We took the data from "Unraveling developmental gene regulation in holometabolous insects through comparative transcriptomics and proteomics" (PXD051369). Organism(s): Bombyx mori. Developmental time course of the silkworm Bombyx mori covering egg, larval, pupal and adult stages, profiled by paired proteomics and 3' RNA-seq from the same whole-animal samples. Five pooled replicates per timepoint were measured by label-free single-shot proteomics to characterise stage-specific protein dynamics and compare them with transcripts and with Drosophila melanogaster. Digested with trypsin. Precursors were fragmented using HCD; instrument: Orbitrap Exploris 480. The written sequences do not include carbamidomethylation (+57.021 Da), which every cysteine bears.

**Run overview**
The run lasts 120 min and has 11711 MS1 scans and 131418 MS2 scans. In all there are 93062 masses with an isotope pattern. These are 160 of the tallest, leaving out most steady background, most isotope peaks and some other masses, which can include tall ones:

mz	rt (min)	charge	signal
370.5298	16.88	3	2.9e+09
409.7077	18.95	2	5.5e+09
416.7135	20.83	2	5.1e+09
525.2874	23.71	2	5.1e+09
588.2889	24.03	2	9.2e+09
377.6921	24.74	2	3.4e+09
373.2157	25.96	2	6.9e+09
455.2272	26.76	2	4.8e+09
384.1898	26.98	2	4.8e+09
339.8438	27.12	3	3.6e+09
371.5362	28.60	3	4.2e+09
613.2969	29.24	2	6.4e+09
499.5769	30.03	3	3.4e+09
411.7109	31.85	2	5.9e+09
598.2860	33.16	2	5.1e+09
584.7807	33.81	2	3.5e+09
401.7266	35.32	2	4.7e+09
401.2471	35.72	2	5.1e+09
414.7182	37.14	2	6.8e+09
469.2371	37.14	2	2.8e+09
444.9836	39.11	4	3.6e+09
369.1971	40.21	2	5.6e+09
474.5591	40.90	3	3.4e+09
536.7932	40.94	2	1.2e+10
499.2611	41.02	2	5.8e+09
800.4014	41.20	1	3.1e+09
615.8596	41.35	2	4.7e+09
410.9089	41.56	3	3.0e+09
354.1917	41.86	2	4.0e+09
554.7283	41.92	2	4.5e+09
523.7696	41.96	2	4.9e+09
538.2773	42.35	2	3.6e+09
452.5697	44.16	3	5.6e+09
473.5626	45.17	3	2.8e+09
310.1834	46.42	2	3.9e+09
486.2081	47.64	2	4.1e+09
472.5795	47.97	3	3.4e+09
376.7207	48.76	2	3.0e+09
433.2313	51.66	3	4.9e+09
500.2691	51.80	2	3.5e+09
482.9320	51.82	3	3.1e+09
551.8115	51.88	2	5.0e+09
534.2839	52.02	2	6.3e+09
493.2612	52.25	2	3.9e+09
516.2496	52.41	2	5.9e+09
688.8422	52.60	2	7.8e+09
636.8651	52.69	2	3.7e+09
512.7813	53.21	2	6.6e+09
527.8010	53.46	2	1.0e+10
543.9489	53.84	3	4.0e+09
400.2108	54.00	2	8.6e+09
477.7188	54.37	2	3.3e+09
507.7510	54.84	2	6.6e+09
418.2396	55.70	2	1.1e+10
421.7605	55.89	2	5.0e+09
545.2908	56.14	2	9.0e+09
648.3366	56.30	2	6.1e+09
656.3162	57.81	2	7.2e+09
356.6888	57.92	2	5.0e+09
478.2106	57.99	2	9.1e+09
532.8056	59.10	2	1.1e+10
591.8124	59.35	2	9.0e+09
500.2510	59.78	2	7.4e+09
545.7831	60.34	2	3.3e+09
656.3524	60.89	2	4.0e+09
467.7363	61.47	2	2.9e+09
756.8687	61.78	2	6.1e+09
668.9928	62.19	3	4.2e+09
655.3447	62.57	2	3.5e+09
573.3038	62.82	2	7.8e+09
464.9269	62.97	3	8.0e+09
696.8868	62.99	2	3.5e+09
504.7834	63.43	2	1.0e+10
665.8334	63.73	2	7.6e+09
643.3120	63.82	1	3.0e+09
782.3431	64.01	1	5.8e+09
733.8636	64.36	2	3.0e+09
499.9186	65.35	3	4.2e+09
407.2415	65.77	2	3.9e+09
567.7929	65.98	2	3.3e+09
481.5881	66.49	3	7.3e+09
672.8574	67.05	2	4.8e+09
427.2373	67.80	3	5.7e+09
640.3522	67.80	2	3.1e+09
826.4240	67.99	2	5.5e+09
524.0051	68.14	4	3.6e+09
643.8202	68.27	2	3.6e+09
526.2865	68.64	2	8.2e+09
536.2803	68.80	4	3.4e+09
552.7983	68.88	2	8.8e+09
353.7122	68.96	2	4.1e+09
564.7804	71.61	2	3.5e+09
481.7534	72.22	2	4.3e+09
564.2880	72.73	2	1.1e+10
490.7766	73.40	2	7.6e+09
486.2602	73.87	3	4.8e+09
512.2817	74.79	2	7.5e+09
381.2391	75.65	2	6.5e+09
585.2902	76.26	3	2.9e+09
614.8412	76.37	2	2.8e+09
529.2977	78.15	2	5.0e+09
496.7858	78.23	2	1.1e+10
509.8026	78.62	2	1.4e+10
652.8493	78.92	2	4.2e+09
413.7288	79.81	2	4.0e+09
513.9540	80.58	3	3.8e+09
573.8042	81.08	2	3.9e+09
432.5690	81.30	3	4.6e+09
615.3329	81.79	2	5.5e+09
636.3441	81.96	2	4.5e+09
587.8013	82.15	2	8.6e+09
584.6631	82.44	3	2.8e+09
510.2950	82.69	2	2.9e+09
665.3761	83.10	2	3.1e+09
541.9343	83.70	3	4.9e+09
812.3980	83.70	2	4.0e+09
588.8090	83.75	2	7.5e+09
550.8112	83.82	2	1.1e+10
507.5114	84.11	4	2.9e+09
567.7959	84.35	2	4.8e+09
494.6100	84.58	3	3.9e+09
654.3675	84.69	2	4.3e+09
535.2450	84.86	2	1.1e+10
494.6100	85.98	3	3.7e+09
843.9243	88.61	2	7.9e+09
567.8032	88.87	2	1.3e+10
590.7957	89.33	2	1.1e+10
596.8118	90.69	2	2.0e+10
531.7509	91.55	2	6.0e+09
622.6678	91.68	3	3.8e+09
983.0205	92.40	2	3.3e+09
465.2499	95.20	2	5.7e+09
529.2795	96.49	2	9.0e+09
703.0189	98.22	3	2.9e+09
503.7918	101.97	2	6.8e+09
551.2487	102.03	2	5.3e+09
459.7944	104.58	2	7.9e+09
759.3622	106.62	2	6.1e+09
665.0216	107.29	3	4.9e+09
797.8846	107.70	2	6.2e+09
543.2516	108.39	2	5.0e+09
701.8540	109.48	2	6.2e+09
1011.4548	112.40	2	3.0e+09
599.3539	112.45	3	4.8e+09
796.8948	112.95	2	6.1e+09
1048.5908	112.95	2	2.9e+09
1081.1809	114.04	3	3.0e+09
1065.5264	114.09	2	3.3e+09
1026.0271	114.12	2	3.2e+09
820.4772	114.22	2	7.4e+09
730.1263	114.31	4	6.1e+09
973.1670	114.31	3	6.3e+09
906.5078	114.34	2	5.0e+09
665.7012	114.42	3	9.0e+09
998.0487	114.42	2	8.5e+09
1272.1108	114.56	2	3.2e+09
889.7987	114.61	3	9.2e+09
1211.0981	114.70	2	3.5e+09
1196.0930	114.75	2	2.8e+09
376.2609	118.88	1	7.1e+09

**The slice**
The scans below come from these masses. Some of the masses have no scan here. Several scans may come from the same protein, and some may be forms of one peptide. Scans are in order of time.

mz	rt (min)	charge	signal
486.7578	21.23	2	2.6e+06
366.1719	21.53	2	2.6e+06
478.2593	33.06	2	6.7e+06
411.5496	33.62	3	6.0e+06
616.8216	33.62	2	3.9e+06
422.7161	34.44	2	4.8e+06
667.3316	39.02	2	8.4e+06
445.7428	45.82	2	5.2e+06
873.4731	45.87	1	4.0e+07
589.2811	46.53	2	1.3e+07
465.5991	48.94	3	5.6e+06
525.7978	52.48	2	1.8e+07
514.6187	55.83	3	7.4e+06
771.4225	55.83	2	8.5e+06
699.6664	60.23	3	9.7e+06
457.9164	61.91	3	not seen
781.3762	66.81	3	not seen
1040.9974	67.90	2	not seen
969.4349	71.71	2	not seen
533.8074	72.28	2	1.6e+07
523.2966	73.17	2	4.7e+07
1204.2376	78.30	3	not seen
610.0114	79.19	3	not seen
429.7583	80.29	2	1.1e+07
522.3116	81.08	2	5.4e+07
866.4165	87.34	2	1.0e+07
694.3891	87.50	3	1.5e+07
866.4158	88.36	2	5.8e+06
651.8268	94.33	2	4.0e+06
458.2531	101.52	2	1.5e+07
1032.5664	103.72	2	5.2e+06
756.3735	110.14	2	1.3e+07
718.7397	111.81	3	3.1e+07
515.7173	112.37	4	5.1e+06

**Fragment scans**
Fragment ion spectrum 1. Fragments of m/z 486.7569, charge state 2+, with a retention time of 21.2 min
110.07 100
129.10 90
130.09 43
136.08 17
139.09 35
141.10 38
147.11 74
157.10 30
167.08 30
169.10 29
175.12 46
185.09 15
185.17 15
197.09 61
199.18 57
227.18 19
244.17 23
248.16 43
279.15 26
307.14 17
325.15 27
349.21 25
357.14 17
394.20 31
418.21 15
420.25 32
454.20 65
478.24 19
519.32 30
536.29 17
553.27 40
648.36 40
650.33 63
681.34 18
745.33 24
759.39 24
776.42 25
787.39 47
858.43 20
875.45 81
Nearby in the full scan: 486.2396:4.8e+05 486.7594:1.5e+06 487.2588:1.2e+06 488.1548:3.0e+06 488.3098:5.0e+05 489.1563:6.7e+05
Assigned peaks:
mz,ion
110.07,immonium H
129.10,y1-H2O
130.09,y1-NH3
147.11,y1
199.18,a2
227.18,b2
681.34,y6-CH4SO
745.33,y6
858.43,y7
Sequence: LLADHM(ox)QK via the M+1 peak
Certainty: possible

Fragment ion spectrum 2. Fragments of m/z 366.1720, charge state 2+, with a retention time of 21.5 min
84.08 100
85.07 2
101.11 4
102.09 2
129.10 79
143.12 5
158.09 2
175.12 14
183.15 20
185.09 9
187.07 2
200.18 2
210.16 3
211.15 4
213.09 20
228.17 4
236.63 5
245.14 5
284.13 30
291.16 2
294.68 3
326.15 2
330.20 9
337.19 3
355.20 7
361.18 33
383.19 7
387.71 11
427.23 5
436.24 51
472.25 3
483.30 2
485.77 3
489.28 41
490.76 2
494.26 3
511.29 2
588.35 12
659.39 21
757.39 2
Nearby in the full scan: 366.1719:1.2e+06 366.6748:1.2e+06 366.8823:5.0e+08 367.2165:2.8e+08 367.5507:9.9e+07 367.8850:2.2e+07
Assigned peaks: -
Sequence: not identified
A peptide near this m/z would explain some peaks: KVPDAVKGER (3+, m/z 366.88): y1 175.12, b2 228.17, y3 361.18, y4 489.28, b5 511.29, y5 588.35, y6 659.39

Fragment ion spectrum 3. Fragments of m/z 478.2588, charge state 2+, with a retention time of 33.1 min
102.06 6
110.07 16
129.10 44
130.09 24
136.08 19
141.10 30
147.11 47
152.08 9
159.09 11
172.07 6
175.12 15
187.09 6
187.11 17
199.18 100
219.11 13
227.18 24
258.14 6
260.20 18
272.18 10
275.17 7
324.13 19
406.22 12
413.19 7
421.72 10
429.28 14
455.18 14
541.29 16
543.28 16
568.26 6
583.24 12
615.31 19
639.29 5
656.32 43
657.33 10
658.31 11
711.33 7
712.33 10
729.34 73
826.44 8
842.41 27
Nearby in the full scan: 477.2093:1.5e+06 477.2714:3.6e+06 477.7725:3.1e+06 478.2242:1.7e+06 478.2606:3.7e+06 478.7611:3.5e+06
Assigned peaks:
mz,ion
110.07,immonium H
129.10,y1-H2O
130.09,y1-NH3
147.11,y1
199.18,a2
227.18,b2
258.14,y2-NH3
275.17,y2
324.13,internal ADH
406.22,y3
421.72,y7^2
455.18,internal ADHM
543.28,y4
658.31,y5
711.33,y6-H2O
729.34,y6
Sequence: LLADHMQK
Certainty: confident

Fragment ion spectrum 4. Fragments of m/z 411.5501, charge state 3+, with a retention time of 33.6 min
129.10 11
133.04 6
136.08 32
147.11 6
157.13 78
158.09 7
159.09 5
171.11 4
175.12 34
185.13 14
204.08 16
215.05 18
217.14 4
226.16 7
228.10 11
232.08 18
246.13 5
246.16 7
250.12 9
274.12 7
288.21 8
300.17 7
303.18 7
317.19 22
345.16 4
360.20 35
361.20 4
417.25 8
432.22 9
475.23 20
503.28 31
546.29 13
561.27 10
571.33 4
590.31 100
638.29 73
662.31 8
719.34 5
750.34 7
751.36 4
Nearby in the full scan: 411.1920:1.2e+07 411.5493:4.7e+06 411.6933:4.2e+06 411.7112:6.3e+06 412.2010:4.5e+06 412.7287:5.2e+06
Assigned peaks:
mz,ion
158.09,y1-NH3
175.12,y1
226.16,b2
303.18,y2
432.22,y3
561.27,y4
571.33,b5
662.31,y5
Sequence: KPTPFTEEQR
Certainty: probable

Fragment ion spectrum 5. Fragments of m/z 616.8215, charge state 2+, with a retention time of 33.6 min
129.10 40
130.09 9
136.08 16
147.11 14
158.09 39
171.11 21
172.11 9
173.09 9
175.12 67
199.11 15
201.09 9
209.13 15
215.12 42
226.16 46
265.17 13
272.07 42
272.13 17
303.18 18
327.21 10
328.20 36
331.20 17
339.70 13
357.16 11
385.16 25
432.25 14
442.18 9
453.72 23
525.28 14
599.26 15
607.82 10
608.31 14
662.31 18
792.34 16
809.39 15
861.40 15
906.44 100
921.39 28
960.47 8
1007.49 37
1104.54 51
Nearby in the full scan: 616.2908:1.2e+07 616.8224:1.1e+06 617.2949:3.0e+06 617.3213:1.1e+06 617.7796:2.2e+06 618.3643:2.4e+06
The same neutral mass as scan 4, in a different charge state and at about the same time. Recurring here: scan 4's b2, y1, y2 and y5.
Assigned peaks:
mz,ion
158.09,y1-NH3
171.11,internal PT-CO
175.12,y1
199.11,internal PT
209.13,b2-NH3
226.16,b2
303.18,y2
327.21,b3
453.72,y7^2
607.82,precursor-H2O^2
608.31,precursor-NH3^2
662.31,y5
809.39,y6
906.44,y7
1007.49,y8
1104.54,y9
Sequence: KPTPFTEEQR
Certainty: confident

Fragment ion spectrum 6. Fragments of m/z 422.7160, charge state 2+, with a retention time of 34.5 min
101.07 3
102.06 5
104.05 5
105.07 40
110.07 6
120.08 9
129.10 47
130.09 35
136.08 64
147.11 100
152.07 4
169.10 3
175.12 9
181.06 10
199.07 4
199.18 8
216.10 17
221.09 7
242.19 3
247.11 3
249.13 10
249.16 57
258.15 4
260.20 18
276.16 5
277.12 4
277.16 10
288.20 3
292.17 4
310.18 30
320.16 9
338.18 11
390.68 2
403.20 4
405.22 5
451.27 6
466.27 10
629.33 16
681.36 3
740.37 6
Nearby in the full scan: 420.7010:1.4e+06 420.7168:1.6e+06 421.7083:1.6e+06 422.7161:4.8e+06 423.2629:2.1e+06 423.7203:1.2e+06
Assigned peaks:
mz,ion
101.07,immonium Q
129.10,y1-H2O
130.09,y1-NH3
136.08,immonium Y
147.11,y1
199.07,b2-NH3
216.10,b2
221.09,internal YG
292.17,y2-H2O
310.18,y2
320.16,internal YGV
466.27,y4
629.33,y5
740.37,y6-NH3
Sequence: SQYGVYK
Certainty: likely

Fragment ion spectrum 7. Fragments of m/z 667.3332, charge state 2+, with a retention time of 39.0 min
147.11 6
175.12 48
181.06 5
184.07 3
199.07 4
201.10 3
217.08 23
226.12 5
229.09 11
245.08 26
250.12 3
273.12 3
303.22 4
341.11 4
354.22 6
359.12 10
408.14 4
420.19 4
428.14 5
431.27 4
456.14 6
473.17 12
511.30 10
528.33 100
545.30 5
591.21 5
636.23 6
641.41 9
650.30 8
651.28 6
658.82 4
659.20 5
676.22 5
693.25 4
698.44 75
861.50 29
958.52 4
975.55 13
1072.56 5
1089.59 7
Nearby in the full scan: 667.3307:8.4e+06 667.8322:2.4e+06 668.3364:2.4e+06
Assigned peaks:
mz,ion
175.12,y1
217.08,a2
226.12,internal PQ
229.09,internal NN
245.08,b2
303.22,y2
341.11,b3-H2O
354.22,internal PQK
359.12,b3
456.14,b4-NH3
473.17,b4
511.30,y4-NH3
528.33,y4
545.30,y9^2
636.23,b5
641.41,y5
658.82,precursor-NH3^2
676.22,b6-NH3
693.25,b6
698.44,y6
861.50,y7
958.52,y8-NH3
975.55,y8
1072.56,y9-NH3
1089.59,y9
Sequence: DENNYGIPQKR
Certainty: confident

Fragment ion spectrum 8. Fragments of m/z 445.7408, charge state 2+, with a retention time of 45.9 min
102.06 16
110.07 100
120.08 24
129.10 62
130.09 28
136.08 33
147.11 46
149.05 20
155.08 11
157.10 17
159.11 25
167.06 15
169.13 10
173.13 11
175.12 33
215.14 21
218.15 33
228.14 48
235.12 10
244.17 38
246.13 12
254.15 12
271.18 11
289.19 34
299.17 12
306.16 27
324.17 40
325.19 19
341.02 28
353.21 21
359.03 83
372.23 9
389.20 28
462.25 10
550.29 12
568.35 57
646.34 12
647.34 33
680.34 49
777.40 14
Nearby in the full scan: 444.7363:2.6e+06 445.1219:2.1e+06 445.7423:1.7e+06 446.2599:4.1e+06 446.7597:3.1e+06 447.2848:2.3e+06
Assigned peaks:
mz,ion
102.06,immonium E
136.08,immonium Y
175.12,y1
325.19,b4
389.20,y7^2
680.34,y6
777.40,y7
Sequence: LPGGYVER
Certainty: probable

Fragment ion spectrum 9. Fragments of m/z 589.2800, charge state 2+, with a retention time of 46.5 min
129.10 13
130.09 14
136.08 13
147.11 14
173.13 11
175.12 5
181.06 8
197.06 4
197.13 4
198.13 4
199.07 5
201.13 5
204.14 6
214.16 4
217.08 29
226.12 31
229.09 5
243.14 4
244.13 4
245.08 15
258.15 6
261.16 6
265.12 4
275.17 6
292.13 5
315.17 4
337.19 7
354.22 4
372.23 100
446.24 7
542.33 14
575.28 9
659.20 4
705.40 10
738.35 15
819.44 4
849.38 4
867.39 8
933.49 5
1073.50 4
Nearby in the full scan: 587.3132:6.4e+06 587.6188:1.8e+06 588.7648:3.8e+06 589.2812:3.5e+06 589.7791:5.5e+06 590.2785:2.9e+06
Against scan 7, the neutral mass is about 156.11 Da lighter. Recurring here: that scan's b2. Shifted by that mass: that scan's y2 to 147.11 (y1 here), y4 to 372.23 (y3 here), y6 to 542.33 (y5 here), y7 to 705.40 (y6 here), y8 to 819.44 (y7 here).
Assigned peaks:
mz,ion
129.10,y1-H2O
130.09,y1-NH3
136.08,immonium Y
147.11,y1
198.13,internal PQ-CO
217.08,a2
226.12,internal PQ
229.09,internal NN
245.08,b2
258.15,y2-NH3
275.17,y2
354.22,y3-H2O
372.23,y3
542.33,y5
705.40,y6
819.44,y7
933.49,y8
Sequence: DENNYGIPQK
Certainty: confident

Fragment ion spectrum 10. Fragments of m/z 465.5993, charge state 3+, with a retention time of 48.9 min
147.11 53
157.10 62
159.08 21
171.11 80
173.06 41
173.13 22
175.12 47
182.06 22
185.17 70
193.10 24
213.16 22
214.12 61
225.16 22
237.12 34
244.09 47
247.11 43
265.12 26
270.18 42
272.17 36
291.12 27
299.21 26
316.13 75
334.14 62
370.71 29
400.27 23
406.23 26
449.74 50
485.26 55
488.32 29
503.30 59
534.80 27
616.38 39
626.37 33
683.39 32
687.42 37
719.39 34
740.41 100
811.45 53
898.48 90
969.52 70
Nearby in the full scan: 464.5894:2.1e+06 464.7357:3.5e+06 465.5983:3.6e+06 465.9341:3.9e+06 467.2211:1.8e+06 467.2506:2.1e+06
Assigned peaks:
mz,ion
157.10,b2
159.08,internal AS
171.11,internal GL
175.12,y1
185.17,internal LV-CO
213.16,internal LV
214.12,b3
270.18,internal VGL
272.17,y2
370.71,y7^2
400.27,y3
406.23,y8^2
449.74,y9^2
485.26,y10^2
534.80,y11^2
626.37,y5
683.39,y6
740.41,y7
811.45,y8
898.48,y9
969.52,y10
Sequence: GVGLVASAGGPEKPR
Certainty: confident

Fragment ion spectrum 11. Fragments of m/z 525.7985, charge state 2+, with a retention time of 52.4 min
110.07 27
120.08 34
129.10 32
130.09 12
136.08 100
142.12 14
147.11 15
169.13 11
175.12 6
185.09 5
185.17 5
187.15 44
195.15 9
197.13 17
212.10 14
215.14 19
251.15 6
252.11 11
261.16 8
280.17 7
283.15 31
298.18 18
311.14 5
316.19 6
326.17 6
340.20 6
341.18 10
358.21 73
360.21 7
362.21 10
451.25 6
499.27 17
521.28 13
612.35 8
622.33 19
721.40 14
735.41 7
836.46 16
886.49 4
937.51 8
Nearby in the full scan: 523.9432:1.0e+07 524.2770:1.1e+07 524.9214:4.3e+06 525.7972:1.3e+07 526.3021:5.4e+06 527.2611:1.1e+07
Assigned peaks:
mz,ion
129.10,y1-H2O
130.09,y1-NH3
136.08,immonium Y
147.11,y1
187.15,a2
197.13,b2-H2O
212.10,internal PN
215.14,b2
261.16,y2
298.18,b3-H2O
316.19,b3
340.20,y3-H2O
341.18,y3-NH3
358.21,y3
521.28,y4
622.33,y5
735.41,y6
836.46,y7
937.51,y8
Sequence: ITTITYPNK
Certainty: confident

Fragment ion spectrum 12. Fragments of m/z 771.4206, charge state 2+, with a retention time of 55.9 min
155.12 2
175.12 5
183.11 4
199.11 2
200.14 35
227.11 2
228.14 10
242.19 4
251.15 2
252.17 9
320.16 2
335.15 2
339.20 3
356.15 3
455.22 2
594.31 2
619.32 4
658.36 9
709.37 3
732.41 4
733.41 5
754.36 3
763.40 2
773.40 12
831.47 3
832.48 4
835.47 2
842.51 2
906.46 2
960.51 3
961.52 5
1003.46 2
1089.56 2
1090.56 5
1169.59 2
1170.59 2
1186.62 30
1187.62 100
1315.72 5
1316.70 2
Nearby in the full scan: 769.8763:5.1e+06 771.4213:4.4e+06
Assigned peaks:
mz,ion
175.12,y1
200.14,a2
228.14,b2
339.20,b3-NH3
356.15,internal PEE
455.22,internal PEEV
619.32,y6
732.41,y7
831.47,y8
960.51,y9
1089.56,y10
1169.59,y11-NH3
1170.59,y11-NH3 isotope
1186.62,y11
Sequence: NLKPEEVIAQSGTR
Certainty: confident

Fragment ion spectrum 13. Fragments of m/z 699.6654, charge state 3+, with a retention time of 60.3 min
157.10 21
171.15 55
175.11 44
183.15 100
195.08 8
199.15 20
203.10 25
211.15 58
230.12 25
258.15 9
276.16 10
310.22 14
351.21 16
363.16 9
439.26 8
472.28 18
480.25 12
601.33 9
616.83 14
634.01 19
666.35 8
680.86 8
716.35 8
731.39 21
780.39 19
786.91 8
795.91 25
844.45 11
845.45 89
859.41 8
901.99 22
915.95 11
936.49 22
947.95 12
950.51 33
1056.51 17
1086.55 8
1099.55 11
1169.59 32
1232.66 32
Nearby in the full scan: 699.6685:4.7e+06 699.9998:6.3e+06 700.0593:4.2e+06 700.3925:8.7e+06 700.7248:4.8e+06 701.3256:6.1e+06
Assigned peaks:
mz,ion
175.11,a2
203.10,b2
351.21,y3
480.25,y4
666.35,y6
780.39,y7
915.95,y17-CH4SO^2
936.49,y9
947.95,y17^2
1099.55,y10
Sequence: TTPTQNHM(ox)AYGVNSVEGFK
Certainty: probable
Probably co-isolated: VVPIVETGAPYKKDEPVEK (3+, m/z 700.06): b2 199.15, y2 276.16, y4 472.28, y5 601.33, y6 716.35, y7 844.45, y10 1232.66

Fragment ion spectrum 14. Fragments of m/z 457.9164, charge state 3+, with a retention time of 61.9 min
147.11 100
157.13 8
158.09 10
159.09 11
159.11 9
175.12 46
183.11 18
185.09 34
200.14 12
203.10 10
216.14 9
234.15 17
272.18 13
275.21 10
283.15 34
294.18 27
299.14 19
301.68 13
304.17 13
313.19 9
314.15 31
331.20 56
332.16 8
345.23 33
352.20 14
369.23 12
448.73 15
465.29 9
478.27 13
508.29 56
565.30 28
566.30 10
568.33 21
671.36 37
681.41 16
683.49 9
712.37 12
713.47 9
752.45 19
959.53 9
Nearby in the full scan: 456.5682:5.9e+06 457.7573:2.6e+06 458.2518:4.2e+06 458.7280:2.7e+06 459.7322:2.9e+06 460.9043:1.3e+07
Assigned peaks:
mz,ion
158.09,y1-NH3
175.12,y1
216.14,b2
345.23,y3
508.29,y4
671.36,y5
Sequence: SKDVGTLYYAVR
Certainty: probable

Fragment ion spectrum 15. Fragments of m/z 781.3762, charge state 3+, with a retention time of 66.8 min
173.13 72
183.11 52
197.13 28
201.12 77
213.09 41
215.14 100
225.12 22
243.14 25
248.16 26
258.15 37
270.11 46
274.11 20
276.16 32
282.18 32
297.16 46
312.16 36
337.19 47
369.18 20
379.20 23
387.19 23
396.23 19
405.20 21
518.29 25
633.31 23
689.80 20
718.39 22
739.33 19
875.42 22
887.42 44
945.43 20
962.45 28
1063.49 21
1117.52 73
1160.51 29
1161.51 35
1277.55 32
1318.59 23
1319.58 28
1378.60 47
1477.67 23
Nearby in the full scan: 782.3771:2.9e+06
Assigned peaks:
mz,ion
173.13,a2
183.11,b2-H2O
201.12,b2
248.16,y2
258.15,internal TVG
270.11,internal GPD
282.18,b3-H2O
297.16,internal PAQ
369.18,internal VGPD
379.20,y3
396.23,internal PAQV
689.80,y12^2
887.42,y16^2
1117.52,y10
1277.55,y11
1378.60,y12
1477.67,y13
Sequence: VTVGPDPAQVTCPSCHASVMTK
Certainty: probable

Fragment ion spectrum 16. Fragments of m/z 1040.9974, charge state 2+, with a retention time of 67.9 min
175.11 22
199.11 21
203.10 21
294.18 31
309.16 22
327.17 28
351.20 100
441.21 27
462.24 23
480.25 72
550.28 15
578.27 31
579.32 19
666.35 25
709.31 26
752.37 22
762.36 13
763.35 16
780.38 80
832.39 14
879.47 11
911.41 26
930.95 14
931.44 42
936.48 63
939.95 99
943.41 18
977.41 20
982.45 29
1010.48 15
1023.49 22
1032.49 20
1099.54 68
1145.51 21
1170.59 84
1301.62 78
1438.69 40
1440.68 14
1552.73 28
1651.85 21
Relative to scan 13, this peptide measures about 15.99 Da lighter. Recurring here: that scan's b2, y3, y4, y6, y9 and y10. Shifted by that mass, divided by the ion's charge: that scan's y17^2 to 939.95.
Assigned peaks:
mz,ion
175.11,a2
199.11,internal TP
203.10,b2
294.18,y2
309.16,internal PTQ-H2O
327.17,internal PTQ
351.20,y3
441.21,internal PTQN
462.24,y4-H2O
480.25,y4
550.28,y10^2
578.27,internal PTQNH
579.32,y5
666.35,y6
709.31,internal PTQNHM
762.36,b7-H2O
832.39,y15-NH3^2
879.47,y8
911.41,b8
930.95,y17-H2O^2
931.44,y17-NH3^2
936.48,y9
939.95,y17^2
982.45,b9
1032.49,precursor-NH3^2
1099.54,y10
1145.51,b10
1170.59,y11
1301.62,y12
1438.69,y13
1552.73,y14
Sequence: TTPTQNHMAYGVNSVEGFK
Certainty: confident

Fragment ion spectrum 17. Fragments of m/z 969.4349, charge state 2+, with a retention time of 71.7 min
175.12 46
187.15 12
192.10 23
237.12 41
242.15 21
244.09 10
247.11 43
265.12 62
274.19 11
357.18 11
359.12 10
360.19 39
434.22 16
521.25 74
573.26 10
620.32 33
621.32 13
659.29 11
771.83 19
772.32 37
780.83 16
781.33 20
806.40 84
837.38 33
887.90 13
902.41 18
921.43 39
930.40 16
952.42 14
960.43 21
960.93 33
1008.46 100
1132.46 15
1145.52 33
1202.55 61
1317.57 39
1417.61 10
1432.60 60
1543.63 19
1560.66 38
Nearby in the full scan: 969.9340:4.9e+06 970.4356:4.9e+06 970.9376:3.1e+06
Assigned peaks:
mz,ion
175.12,y1
237.12,a2
242.15,internal IQ
244.09,internal QD
247.11,b2-H2O
265.12,b2
274.19,y2
357.18,internal IQD
359.12,internal QDD
360.19,b3-H2O
434.22,y3
521.25,y4
573.26,y9^2
620.32,y5
659.29,y11^2
771.83,y13-H2O^2
772.32,y13-NH3^2
780.83,y13^2
781.33,y13^2 isotope
806.40,y6
837.38,y14^2
887.90,y15^2
902.41,a8
921.43,y7
930.40,b8
960.43,precursor-H2O^2
960.93,precursor-NH3^2
1008.46,y8
1132.46,b10
1145.52,y9
1202.55,y10
1317.57,y11
1417.61,b12
1432.60,y12
1543.63,y13-NH3
1560.66,y13
Sequence: YTIQDDGHSDWVSCVR
Certainty: confident

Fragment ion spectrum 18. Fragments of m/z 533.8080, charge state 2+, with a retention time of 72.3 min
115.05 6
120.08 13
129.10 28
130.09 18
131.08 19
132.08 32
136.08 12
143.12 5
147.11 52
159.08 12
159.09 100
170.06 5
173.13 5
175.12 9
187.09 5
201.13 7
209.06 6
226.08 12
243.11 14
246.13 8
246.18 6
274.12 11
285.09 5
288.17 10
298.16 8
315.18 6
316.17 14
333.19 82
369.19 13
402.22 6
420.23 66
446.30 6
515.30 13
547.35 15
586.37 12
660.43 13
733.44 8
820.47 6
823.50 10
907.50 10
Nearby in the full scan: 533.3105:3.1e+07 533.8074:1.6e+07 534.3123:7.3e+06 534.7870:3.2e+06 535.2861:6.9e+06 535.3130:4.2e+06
Assigned peaks:
mz,ion
129.10,y1-H2O
130.09,y1-NH3
136.08,immonium Y
147.11,y1
226.08,b2-NH3
243.11,b2
246.18,y2
446.30,y4
547.35,y5
660.43,y6
823.50,y7
Sequence: NQYLTLSVK via the M+1 peak
Certainty: confident

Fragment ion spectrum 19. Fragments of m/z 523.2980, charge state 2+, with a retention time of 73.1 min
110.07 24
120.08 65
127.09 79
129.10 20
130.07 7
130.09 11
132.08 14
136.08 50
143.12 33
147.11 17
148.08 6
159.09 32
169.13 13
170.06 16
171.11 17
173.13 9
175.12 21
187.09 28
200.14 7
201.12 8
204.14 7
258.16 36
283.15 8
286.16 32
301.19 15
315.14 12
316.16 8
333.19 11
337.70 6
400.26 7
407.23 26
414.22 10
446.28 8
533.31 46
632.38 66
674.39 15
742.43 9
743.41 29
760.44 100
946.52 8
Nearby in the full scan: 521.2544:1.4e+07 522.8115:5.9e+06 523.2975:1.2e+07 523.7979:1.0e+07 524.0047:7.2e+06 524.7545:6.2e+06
Assigned peaks:
mz,ion
159.09,immonium W
173.13,internal SI-CO
175.12,y1
201.12,internal SI
258.16,a2
286.16,b2
316.16,y3-NH3
333.19,y3
414.22,b3
446.28,y4
533.31,y5
632.38,y6
742.43,y7-H2O
743.41,y7-NH3
760.44,y7
946.52,y8
Sequence: VWQVSISAR
Certainty: confident

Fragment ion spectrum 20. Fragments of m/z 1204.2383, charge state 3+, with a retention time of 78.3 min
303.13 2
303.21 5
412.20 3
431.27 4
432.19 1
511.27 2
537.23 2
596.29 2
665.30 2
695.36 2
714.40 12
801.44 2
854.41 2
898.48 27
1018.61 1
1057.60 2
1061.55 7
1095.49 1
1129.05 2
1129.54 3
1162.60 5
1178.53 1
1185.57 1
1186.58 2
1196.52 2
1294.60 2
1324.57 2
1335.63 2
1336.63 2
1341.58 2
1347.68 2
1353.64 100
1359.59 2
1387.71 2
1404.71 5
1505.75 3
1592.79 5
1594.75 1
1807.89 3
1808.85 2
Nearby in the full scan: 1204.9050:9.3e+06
Assigned peaks: -
Sequence: no peptide assigned

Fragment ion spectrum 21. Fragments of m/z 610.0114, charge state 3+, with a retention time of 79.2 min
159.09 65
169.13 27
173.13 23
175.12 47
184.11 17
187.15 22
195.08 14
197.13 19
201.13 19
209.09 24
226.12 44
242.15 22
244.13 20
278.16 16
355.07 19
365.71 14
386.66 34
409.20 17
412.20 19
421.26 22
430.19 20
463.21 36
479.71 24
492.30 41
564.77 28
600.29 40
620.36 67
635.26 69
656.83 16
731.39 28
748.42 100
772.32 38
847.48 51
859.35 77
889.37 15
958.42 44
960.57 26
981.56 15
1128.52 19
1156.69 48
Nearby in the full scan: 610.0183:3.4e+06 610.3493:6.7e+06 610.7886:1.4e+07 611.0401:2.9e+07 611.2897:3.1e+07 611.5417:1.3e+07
Assigned peaks:
mz,ion
159.09,immonium W
169.13,internal PV-CO
175.12,y1
197.13,internal PV
226.12,b2-H2O
244.13,b2
412.20,b3-H2O
421.26,y3
492.30,y4
620.36,y5
731.39,y6-NH3
748.42,y6
847.48,y7
960.57,y8
981.56,b8
1156.69,y10
Sequence: DKWNKPVLVQQAFVR
Certainty: probable
Probably co-isolated: NPTNSHQWYLAGIVSHGDGCAR (4+, m/z 610.79): y4 463.21, y6 635.26, y7 772.32, y8 859.35, y9 958.42, y11 1128.52

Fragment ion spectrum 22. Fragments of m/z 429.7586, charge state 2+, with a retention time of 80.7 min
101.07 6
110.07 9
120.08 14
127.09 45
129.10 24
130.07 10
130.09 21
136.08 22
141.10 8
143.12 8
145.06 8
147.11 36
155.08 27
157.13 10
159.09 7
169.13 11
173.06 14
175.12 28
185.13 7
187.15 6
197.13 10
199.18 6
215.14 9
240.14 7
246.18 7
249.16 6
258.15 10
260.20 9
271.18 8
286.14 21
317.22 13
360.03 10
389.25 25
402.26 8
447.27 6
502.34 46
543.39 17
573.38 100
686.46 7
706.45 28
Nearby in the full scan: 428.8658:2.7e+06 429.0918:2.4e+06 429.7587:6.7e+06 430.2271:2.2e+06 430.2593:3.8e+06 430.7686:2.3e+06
Assigned peaks:
mz,ion
145.06,a2
173.06,b2
175.12,y1
258.15,a3
271.18,y2-NH3
286.14,b3
389.25,y3
502.34,y4
573.38,y5
686.46,y6
Sequence: DGLALTLR
Certainty: confident

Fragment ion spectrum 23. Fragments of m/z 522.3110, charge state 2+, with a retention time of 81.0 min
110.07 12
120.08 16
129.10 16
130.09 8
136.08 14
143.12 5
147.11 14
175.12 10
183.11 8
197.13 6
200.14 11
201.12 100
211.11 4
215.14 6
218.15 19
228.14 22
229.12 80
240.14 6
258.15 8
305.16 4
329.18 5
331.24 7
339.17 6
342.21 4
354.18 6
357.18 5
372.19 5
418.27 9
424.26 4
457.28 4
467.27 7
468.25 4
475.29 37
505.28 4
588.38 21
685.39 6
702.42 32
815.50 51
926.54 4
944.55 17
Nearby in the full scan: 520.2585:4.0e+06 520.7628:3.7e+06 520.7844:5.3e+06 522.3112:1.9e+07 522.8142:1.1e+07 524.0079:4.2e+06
Assigned peaks:
mz,ion
129.10,y1-H2O
130.09,y1-NH3
147.11,y1
200.14,y2-H2O
201.12,a2
211.11,b2-H2O
218.15,y2
228.14,internal LN
229.12,b2
240.14,internal IGS-H2O
258.15,internal IGS
329.18,internal GSIA
331.24,y3
339.17,internal ELN-H2O
342.21,b3
357.18,internal ELN
372.19,internal NIGS
418.27,y4
457.28,y5-H2O
475.29,y5
588.38,y6
685.39,y7-NH3
702.42,y7
815.50,y8
926.54,y9-H2O
944.55,y9
Sequence: VELNIGSIAK
Certainty: confident

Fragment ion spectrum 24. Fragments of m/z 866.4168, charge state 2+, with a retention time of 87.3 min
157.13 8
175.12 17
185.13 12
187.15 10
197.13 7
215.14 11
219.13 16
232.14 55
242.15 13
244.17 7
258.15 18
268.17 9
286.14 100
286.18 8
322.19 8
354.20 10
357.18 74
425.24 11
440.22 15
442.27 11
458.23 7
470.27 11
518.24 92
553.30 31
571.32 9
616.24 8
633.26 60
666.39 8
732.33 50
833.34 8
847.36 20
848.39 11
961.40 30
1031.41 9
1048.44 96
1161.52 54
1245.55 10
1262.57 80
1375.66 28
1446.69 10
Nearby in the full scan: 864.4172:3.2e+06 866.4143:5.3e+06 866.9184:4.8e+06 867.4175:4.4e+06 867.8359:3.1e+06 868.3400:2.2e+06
Compared with scan 22, the neutral mass is about 873.32 Da heavier. Recurring here: that scan's b3 and y1. Moved by the same mass: scan 22's y3 to 1262.57 (y11 here), y4 to 1375.66 (y12 here), y5 to 1446.69 (y13 here).
Assigned peaks:
mz,ion
157.13,internal LA-CO
175.12,y1
185.13,internal LA
187.15,internal LT-CO
197.13,internal LT-H2O
215.14,internal LT
232.14,y2
242.15,internal GLA
258.15,a3
268.17,internal ALT-H2O
286.14,b3
286.18,internal ALT
357.18,b4
442.27,a5
470.27,b5
553.30,b6-H2O
571.32,b6
666.39,b7-H2O
1031.41,y9-NH3
1048.44,y9
1161.52,y10
1245.55,y11-NH3
1262.57,y11
1375.66,y12
1446.69,y13
Sequence: DGLALTLRDDSNNDGR
Certainty: probable

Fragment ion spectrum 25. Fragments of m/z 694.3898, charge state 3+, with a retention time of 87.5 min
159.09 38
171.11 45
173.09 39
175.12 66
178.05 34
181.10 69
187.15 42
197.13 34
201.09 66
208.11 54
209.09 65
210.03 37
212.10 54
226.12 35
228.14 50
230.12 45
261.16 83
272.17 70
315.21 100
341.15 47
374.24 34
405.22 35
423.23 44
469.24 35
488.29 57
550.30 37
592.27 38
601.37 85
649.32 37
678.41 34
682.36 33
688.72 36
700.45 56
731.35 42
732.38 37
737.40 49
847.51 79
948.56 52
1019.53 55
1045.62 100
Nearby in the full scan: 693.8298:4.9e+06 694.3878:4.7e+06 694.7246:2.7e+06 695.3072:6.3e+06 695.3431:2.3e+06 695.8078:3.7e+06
Assigned peaks:
mz,ion
208.11,b2-H2O
209.09,b2-NH3
212.10,internal PN
226.12,b2
228.14,internal LN
230.12,internal TQ
261.16,y2
341.15,internal PNE
374.24,y3
423.23,b4-NH3
469.24,internal KPNE
488.29,y4
550.30,b5-H2O
601.37,y5
678.41,b6-H2O
682.36,b12-H2O^2
688.72,precursor-NH3^3
700.45,y6
732.38,b13-NH3^2
847.51,y7
948.56,y8
1019.53,b9-NH3
1045.62,y9
Sequence: QPLTQKPNEPTFVLNLNK
Certainty: confident

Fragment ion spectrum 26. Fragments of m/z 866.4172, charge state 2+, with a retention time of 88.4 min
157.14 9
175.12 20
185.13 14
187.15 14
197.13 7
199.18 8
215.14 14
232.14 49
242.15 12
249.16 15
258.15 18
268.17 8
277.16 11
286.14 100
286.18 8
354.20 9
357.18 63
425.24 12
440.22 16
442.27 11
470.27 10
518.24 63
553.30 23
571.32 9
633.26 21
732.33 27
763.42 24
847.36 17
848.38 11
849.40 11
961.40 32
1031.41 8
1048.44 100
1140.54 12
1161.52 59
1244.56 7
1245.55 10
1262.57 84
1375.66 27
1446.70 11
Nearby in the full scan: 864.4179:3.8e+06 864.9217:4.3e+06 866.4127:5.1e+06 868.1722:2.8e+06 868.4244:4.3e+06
The same precursor as scan 24. Recurring here: that scan's b6, y1, y2, y9, y10, y11, y12 and y13.
Assigned peaks:
mz,ion
157.14,internal LA-CO
175.12,y1
185.13,internal LA
187.15,internal LT-CO
197.13,internal LT-H2O
215.14,internal LT
232.14,y2
242.15,internal GLA
258.15,a3
268.17,internal ALT-H2O
286.14,b3
286.18,internal ALT
357.18,b4
442.27,a5
470.27,b5
553.30,b6-H2O
571.32,b6
1031.41,y9-NH3
1048.44,y9
1140.54,b11-NH3
1161.52,y10
1244.56,y11-H2O
1245.55,y11-NH3
1262.57,y11
1375.66,y12
1446.70,y13
Sequence: DGLALTLRDDSNNDGR
Certainty: probable

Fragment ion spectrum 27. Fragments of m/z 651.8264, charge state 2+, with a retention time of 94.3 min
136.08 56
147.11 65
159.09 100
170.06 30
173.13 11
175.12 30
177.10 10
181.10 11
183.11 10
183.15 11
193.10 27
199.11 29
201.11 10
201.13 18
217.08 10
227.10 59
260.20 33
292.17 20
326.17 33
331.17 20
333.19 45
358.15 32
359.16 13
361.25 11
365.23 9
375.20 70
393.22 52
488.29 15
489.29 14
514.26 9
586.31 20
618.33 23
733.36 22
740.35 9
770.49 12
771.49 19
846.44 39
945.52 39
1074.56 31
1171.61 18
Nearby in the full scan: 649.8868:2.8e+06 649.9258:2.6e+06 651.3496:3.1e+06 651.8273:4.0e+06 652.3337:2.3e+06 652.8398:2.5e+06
Assigned peaks:
mz,ion
147.11,y1
159.09,immonium W
199.11,internal PE-CO
201.11,a2
227.10,internal PE
326.17,internal PEV
333.19,y2
358.15,b3
489.29,y4
586.31,y10^2
618.33,y5
733.36,y6
846.44,y7
945.52,y8
1074.56,y9
1171.61,y10
Sequence: MPEVLDEGVWK
Certainty: confident

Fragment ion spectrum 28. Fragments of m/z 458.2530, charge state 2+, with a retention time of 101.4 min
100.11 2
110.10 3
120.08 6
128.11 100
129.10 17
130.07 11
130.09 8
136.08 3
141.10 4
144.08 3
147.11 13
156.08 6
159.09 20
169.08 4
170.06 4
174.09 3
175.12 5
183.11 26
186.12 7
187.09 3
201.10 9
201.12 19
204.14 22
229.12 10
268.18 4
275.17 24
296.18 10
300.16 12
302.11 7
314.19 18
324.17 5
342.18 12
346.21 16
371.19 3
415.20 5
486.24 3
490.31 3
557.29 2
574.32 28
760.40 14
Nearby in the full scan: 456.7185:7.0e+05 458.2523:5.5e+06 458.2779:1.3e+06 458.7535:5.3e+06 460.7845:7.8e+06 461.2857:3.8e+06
Assigned peaks:
mz,ion
128.11,a1
129.10,y1-H2O
130.09,y1-NH3
147.11,y1
159.09,immonium W
186.12,y2-H2O
201.12,internal DL-CO
204.14,y2
229.12,internal DL
275.17,y3
300.16,internal DLA
302.11,internal WD
314.19,a2
324.17,b2-H2O
342.18,b2
346.21,y4
371.19,internal DLAA
415.20,internal WDL
486.24,internal WDLA
574.32,y6
760.40,y7
Sequence: (ac)-LWDLAAGK
Certainty: probable

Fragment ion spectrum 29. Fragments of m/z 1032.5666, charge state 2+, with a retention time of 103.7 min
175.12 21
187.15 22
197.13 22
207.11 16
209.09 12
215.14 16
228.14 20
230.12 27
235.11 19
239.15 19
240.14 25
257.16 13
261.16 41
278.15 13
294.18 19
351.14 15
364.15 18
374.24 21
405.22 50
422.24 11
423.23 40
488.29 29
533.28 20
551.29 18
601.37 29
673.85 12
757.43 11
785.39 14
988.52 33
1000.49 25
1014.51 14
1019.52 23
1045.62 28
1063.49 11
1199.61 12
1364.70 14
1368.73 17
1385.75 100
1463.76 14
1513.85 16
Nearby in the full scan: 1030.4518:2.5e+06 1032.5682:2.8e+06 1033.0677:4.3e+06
Compared with scan 25, the neutral mass is about 17.03 Da lighter. Shared peaks include scan 25's y2, y3, y4, y5 and y9. Shifted by that mass: scan 25's b2 to 209.09.
Assigned peaks:
mz,ion
187.15,internal LT-CO
197.13,internal LT-H2O
209.09,b2
215.14,internal LT
228.14,internal LN
230.12,internal TQ
257.16,internal QK
261.16,y2
294.18,a3
374.24,y3
405.22,b4-H2O
423.23,b4
488.29,y4
533.28,b5-H2O
551.29,b5
601.37,y5
673.85,b12-H2O^2
757.43,y13^2
1019.52,b9
1045.62,y9
1199.61,b11-H2O
1364.70,b12
1368.73,y12-NH3
1385.75,y12
1463.76,b13
1513.85,y13
Sequence: (pyro)-QPLTQKPNEPTFVLNLNK
Certainty: confident

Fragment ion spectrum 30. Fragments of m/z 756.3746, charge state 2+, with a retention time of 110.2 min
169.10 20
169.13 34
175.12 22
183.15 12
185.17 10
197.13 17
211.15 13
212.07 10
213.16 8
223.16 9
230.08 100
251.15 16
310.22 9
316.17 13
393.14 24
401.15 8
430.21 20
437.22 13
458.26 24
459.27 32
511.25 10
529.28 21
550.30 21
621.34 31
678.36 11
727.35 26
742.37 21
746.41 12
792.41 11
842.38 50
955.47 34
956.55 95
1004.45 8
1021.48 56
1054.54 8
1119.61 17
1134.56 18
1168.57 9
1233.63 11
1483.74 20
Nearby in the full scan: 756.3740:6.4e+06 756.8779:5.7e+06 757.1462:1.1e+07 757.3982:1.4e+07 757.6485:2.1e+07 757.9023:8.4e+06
Assigned peaks:
mz,ion
175.12,y1
212.07,b2-H2O
230.08,b2
393.14,b3
746.41,y6
956.55,y8
1119.61,y9
Sequence: DNYYPITEILDR
Certainty: probable
Probably co-isolated: HLADLAGNNDIVLPVPAFNVINGGSHAGNK (4+, m/z 756.90): b2 251.15, b4 437.22, b5 550.30, b6 621.34, b7 678.36, y8 727.35, b8 792.41, b10 1021.48, b11 1134.56, b12 1233.63

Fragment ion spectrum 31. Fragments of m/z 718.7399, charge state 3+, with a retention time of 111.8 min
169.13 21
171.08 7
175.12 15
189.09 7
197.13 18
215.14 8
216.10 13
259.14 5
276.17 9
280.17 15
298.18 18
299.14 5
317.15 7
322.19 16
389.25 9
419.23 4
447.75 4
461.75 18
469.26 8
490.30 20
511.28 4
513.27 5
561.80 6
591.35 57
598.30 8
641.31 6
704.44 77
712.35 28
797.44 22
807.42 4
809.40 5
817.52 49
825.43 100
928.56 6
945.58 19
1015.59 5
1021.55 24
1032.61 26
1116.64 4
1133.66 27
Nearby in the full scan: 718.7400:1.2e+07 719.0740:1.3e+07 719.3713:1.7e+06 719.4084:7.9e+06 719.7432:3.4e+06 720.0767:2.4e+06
Assigned peaks:
mz,ion
169.13,internal PV-CO
171.08,internal TS-H2O
175.12,y1
189.09,internal TS
197.13,internal PV
215.14,internal LT
216.10,internal SQ
259.14,y2-NH3
276.17,y2
280.17,internal PVT-H2O
298.18,internal PVT
299.14,internal TSQ-H2O
317.15,internal TSQ
322.19,b3
389.25,y3
461.75,b9^2
469.26,b4
490.30,y4
511.28,b10^2
513.27,internal PVTSQ
561.80,b11^2
591.35,y5
598.30,b5
704.44,y6
712.35,b7
797.44,a8
807.42,b8-H2O
817.52,y7
825.43,b8
928.56,y8-NH3
945.58,y8
1015.59,y9-NH3
1021.55,b10
1032.61,y9
1116.64,y10-NH3
1133.66,y10
Sequence: ALHFEGGLPVTSQLLTTITR
Certainty: confident

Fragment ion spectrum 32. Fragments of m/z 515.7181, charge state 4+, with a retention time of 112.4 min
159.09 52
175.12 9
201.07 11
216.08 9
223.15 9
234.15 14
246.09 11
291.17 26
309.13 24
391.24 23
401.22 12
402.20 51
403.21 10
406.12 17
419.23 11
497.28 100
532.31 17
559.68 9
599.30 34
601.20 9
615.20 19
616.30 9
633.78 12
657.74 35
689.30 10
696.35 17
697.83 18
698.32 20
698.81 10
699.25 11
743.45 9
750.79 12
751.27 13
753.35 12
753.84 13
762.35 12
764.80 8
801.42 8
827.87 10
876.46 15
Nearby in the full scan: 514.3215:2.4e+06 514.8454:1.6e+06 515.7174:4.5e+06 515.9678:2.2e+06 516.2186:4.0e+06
Assigned peaks:
mz,ion
159.09,immonium W
234.15,y2
246.09,b2
291.17,y3
401.22,y4-H2O
402.20,y4-NH3
406.12,b3
419.23,y4
616.30,y10^2
697.83,y11^2
698.32,y11^2 isotope
753.35,y12-H2O^2
753.84,y12-NH3^2
762.35,y12^2
827.87,y13^2
Sequence: MNCMEYAYQLW(kyn)M(ox)QGSK
Certainty: likely

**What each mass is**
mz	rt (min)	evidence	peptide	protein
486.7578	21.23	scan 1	LLADHM(ox)QK via the M+1 peak (only a guess)	Dolichyl-diphosphooligosaccharide--protein glycosyltransferase subunit 2 (A0A8R2AKK8), if the peptide is right
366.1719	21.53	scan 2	unlabelled	-
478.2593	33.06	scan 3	LLADHMQK	Dolichyl-diphosphooligosaccharide--protein glycosyltransferase subunit 2 (A0A8R2AKK8)
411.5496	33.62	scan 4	KPTPFTEEQR	Dolichyl-diphosphooligosaccharide--protein glycosyltransferase subunit 2 (A0A8R2AKK8)
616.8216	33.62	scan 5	KPTPFTEEQR	Dolichyl-diphosphooligosaccharide--protein glycosyltransferase subunit 2 (A0A8R2AKK8)
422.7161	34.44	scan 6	SQYGVYK (uncertain)	Dolichyl-diphosphooligosaccharide--protein glycosyltransferase subunit 2 (A0A8R2AKK8), if the peptide is right
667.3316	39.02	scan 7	DENNYGIPQKR	Small ribosomal subunit protein RACK1 (Q2F5M4)
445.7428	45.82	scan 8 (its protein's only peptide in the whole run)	LPGGYVER	Nudix hydrolase domain-containing protein (A0A8R2AQ90) (rests on one peptide)
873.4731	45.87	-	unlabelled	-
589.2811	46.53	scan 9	DENNYGIPQK	Small ribosomal subunit protein RACK1 (Q2F5M4)
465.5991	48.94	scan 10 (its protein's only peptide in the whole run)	GVGLVASAGGPEKPR	Pre-mRNA polyadenylation factor Fip1 domain-containing protein (A0A8R2ANE5) (rests on one peptide)
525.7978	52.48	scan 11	ITTITYPNK	Dolichyl-diphosphooligosaccharide--protein glycosyltransferase subunit 2 (A0A8R2AKK8)
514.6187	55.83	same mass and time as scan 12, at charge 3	NLKPEEVIAQSGTR	Dolichyl-diphosphooligosaccharide--protein glycosyltransferase subunit 2 (A0A8R2AKK8)
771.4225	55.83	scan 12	NLKPEEVIAQSGTR	Dolichyl-diphosphooligosaccharide--protein glycosyltransferase subunit 2 (A0A8R2AKK8)
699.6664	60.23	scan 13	TTPTQNHM(ox)AYGVNSVEGFK	30K protein 4 (H9B437)
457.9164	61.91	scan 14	SKDVGTLYYAVR	Dolichyl-diphosphooligosaccharide--protein glycosyltransferase subunit 2 (A0A8R2AKK8)
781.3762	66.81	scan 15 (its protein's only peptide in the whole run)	VTVGPDPAQVTCPSCHASVMTK	LITAF domain-containing protein (A0A8R2DKZ1) (rests on one peptide)
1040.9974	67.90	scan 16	TTPTQNHMAYGVNSVEGFK	30K protein 4 (H9B437)
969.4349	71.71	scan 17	YTIQDDGHSDWVSCVR	Small ribosomal subunit protein RACK1 (Q2F5M4)
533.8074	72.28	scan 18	NQYLTLSVK via the M+1 peak	30K protein 4 (H9B437)
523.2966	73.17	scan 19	VWQVSISAR	Small ribosomal subunit protein RACK1 (Q2F5M4)
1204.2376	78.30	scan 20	unlabelled	-
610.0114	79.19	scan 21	DKWNKPVLVQQAFVR	Dolichyl-diphosphooligosaccharide--protein glycosyltransferase subunit 2 (A0A8R2AKK8)
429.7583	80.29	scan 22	DGLALTLR	30K protein 4 (H9B437)
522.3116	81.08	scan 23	VELNIGSIAK	Dolichyl-diphosphooligosaccharide--protein glycosyltransferase subunit 2 (A0A8R2AKK8)
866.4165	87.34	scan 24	DGLALTLRDDSNNDGR	30K protein 4 (H9B437)
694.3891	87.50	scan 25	QPLTQKPNEPTFVLNLNK	Dolichyl-diphosphooligosaccharide--protein glycosyltransferase subunit 2 (A0A8R2AKK8)
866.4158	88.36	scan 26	DGLALTLRDDSNNDGR	30K protein 4 (H9B437)
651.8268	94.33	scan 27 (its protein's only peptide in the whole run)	MPEVLDEGVWK	Preimplantation protein (Q1HQ19) (rests on one peptide)
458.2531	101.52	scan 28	(ac)-LWDLAAGK	Small ribosomal subunit protein RACK1 (Q2F5M4)
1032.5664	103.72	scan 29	(pyro)-QPLTQKPNEPTFVLNLNK	Dolichyl-diphosphooligosaccharide--protein glycosyltransferase subunit 2 (A0A8R2AKK8)
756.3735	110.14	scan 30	DNYYPITEILDR	Uncharacterized protein (A0A8R2ALQ8)
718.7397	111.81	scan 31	ALHFEGGLPVTSQLLTTITR	Dolichyl-diphosphooligosaccharide--protein glycosyltransferase subunit 2 (A0A8R2AKK8)
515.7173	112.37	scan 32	MNCMEYAYQLW(kyn)M(ox)QGSK (uncertain)	30K protein 4 (H9B437), if the peptide is right

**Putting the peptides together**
- Scans 3, 4, 5, 11, 12, 14, 21, 23, 25, 29 and 31: 9 peptides of Dolichyl-diphosphooligosaccharide--protein glycosyltransferase subunit 2 (A0A8R2AKK8). These scans cover residues 42-53, 192-211, 218-227, 295-308, 319-336, 385-393, 398-405, 414-428 and 452-461 of its 624 residues. Scans 1 and 6 may belong here too.
- Scans 7, 9, 17, 19 and 28: 5 peptides of Small ribosomal subunit protein RACK1 (692968, Q2F5M4). These scans cover residues 48-58, 89-96, 140-155 and 311-319 of its 319 residues.
- Scans 13, 16, 18, 22, 24 and 26: 4 peptides of 30K protein 4 (101747018, H9B437). These scans cover residues 114-129 and 166-193 of its 255 residues. Scan 32 may belong here too.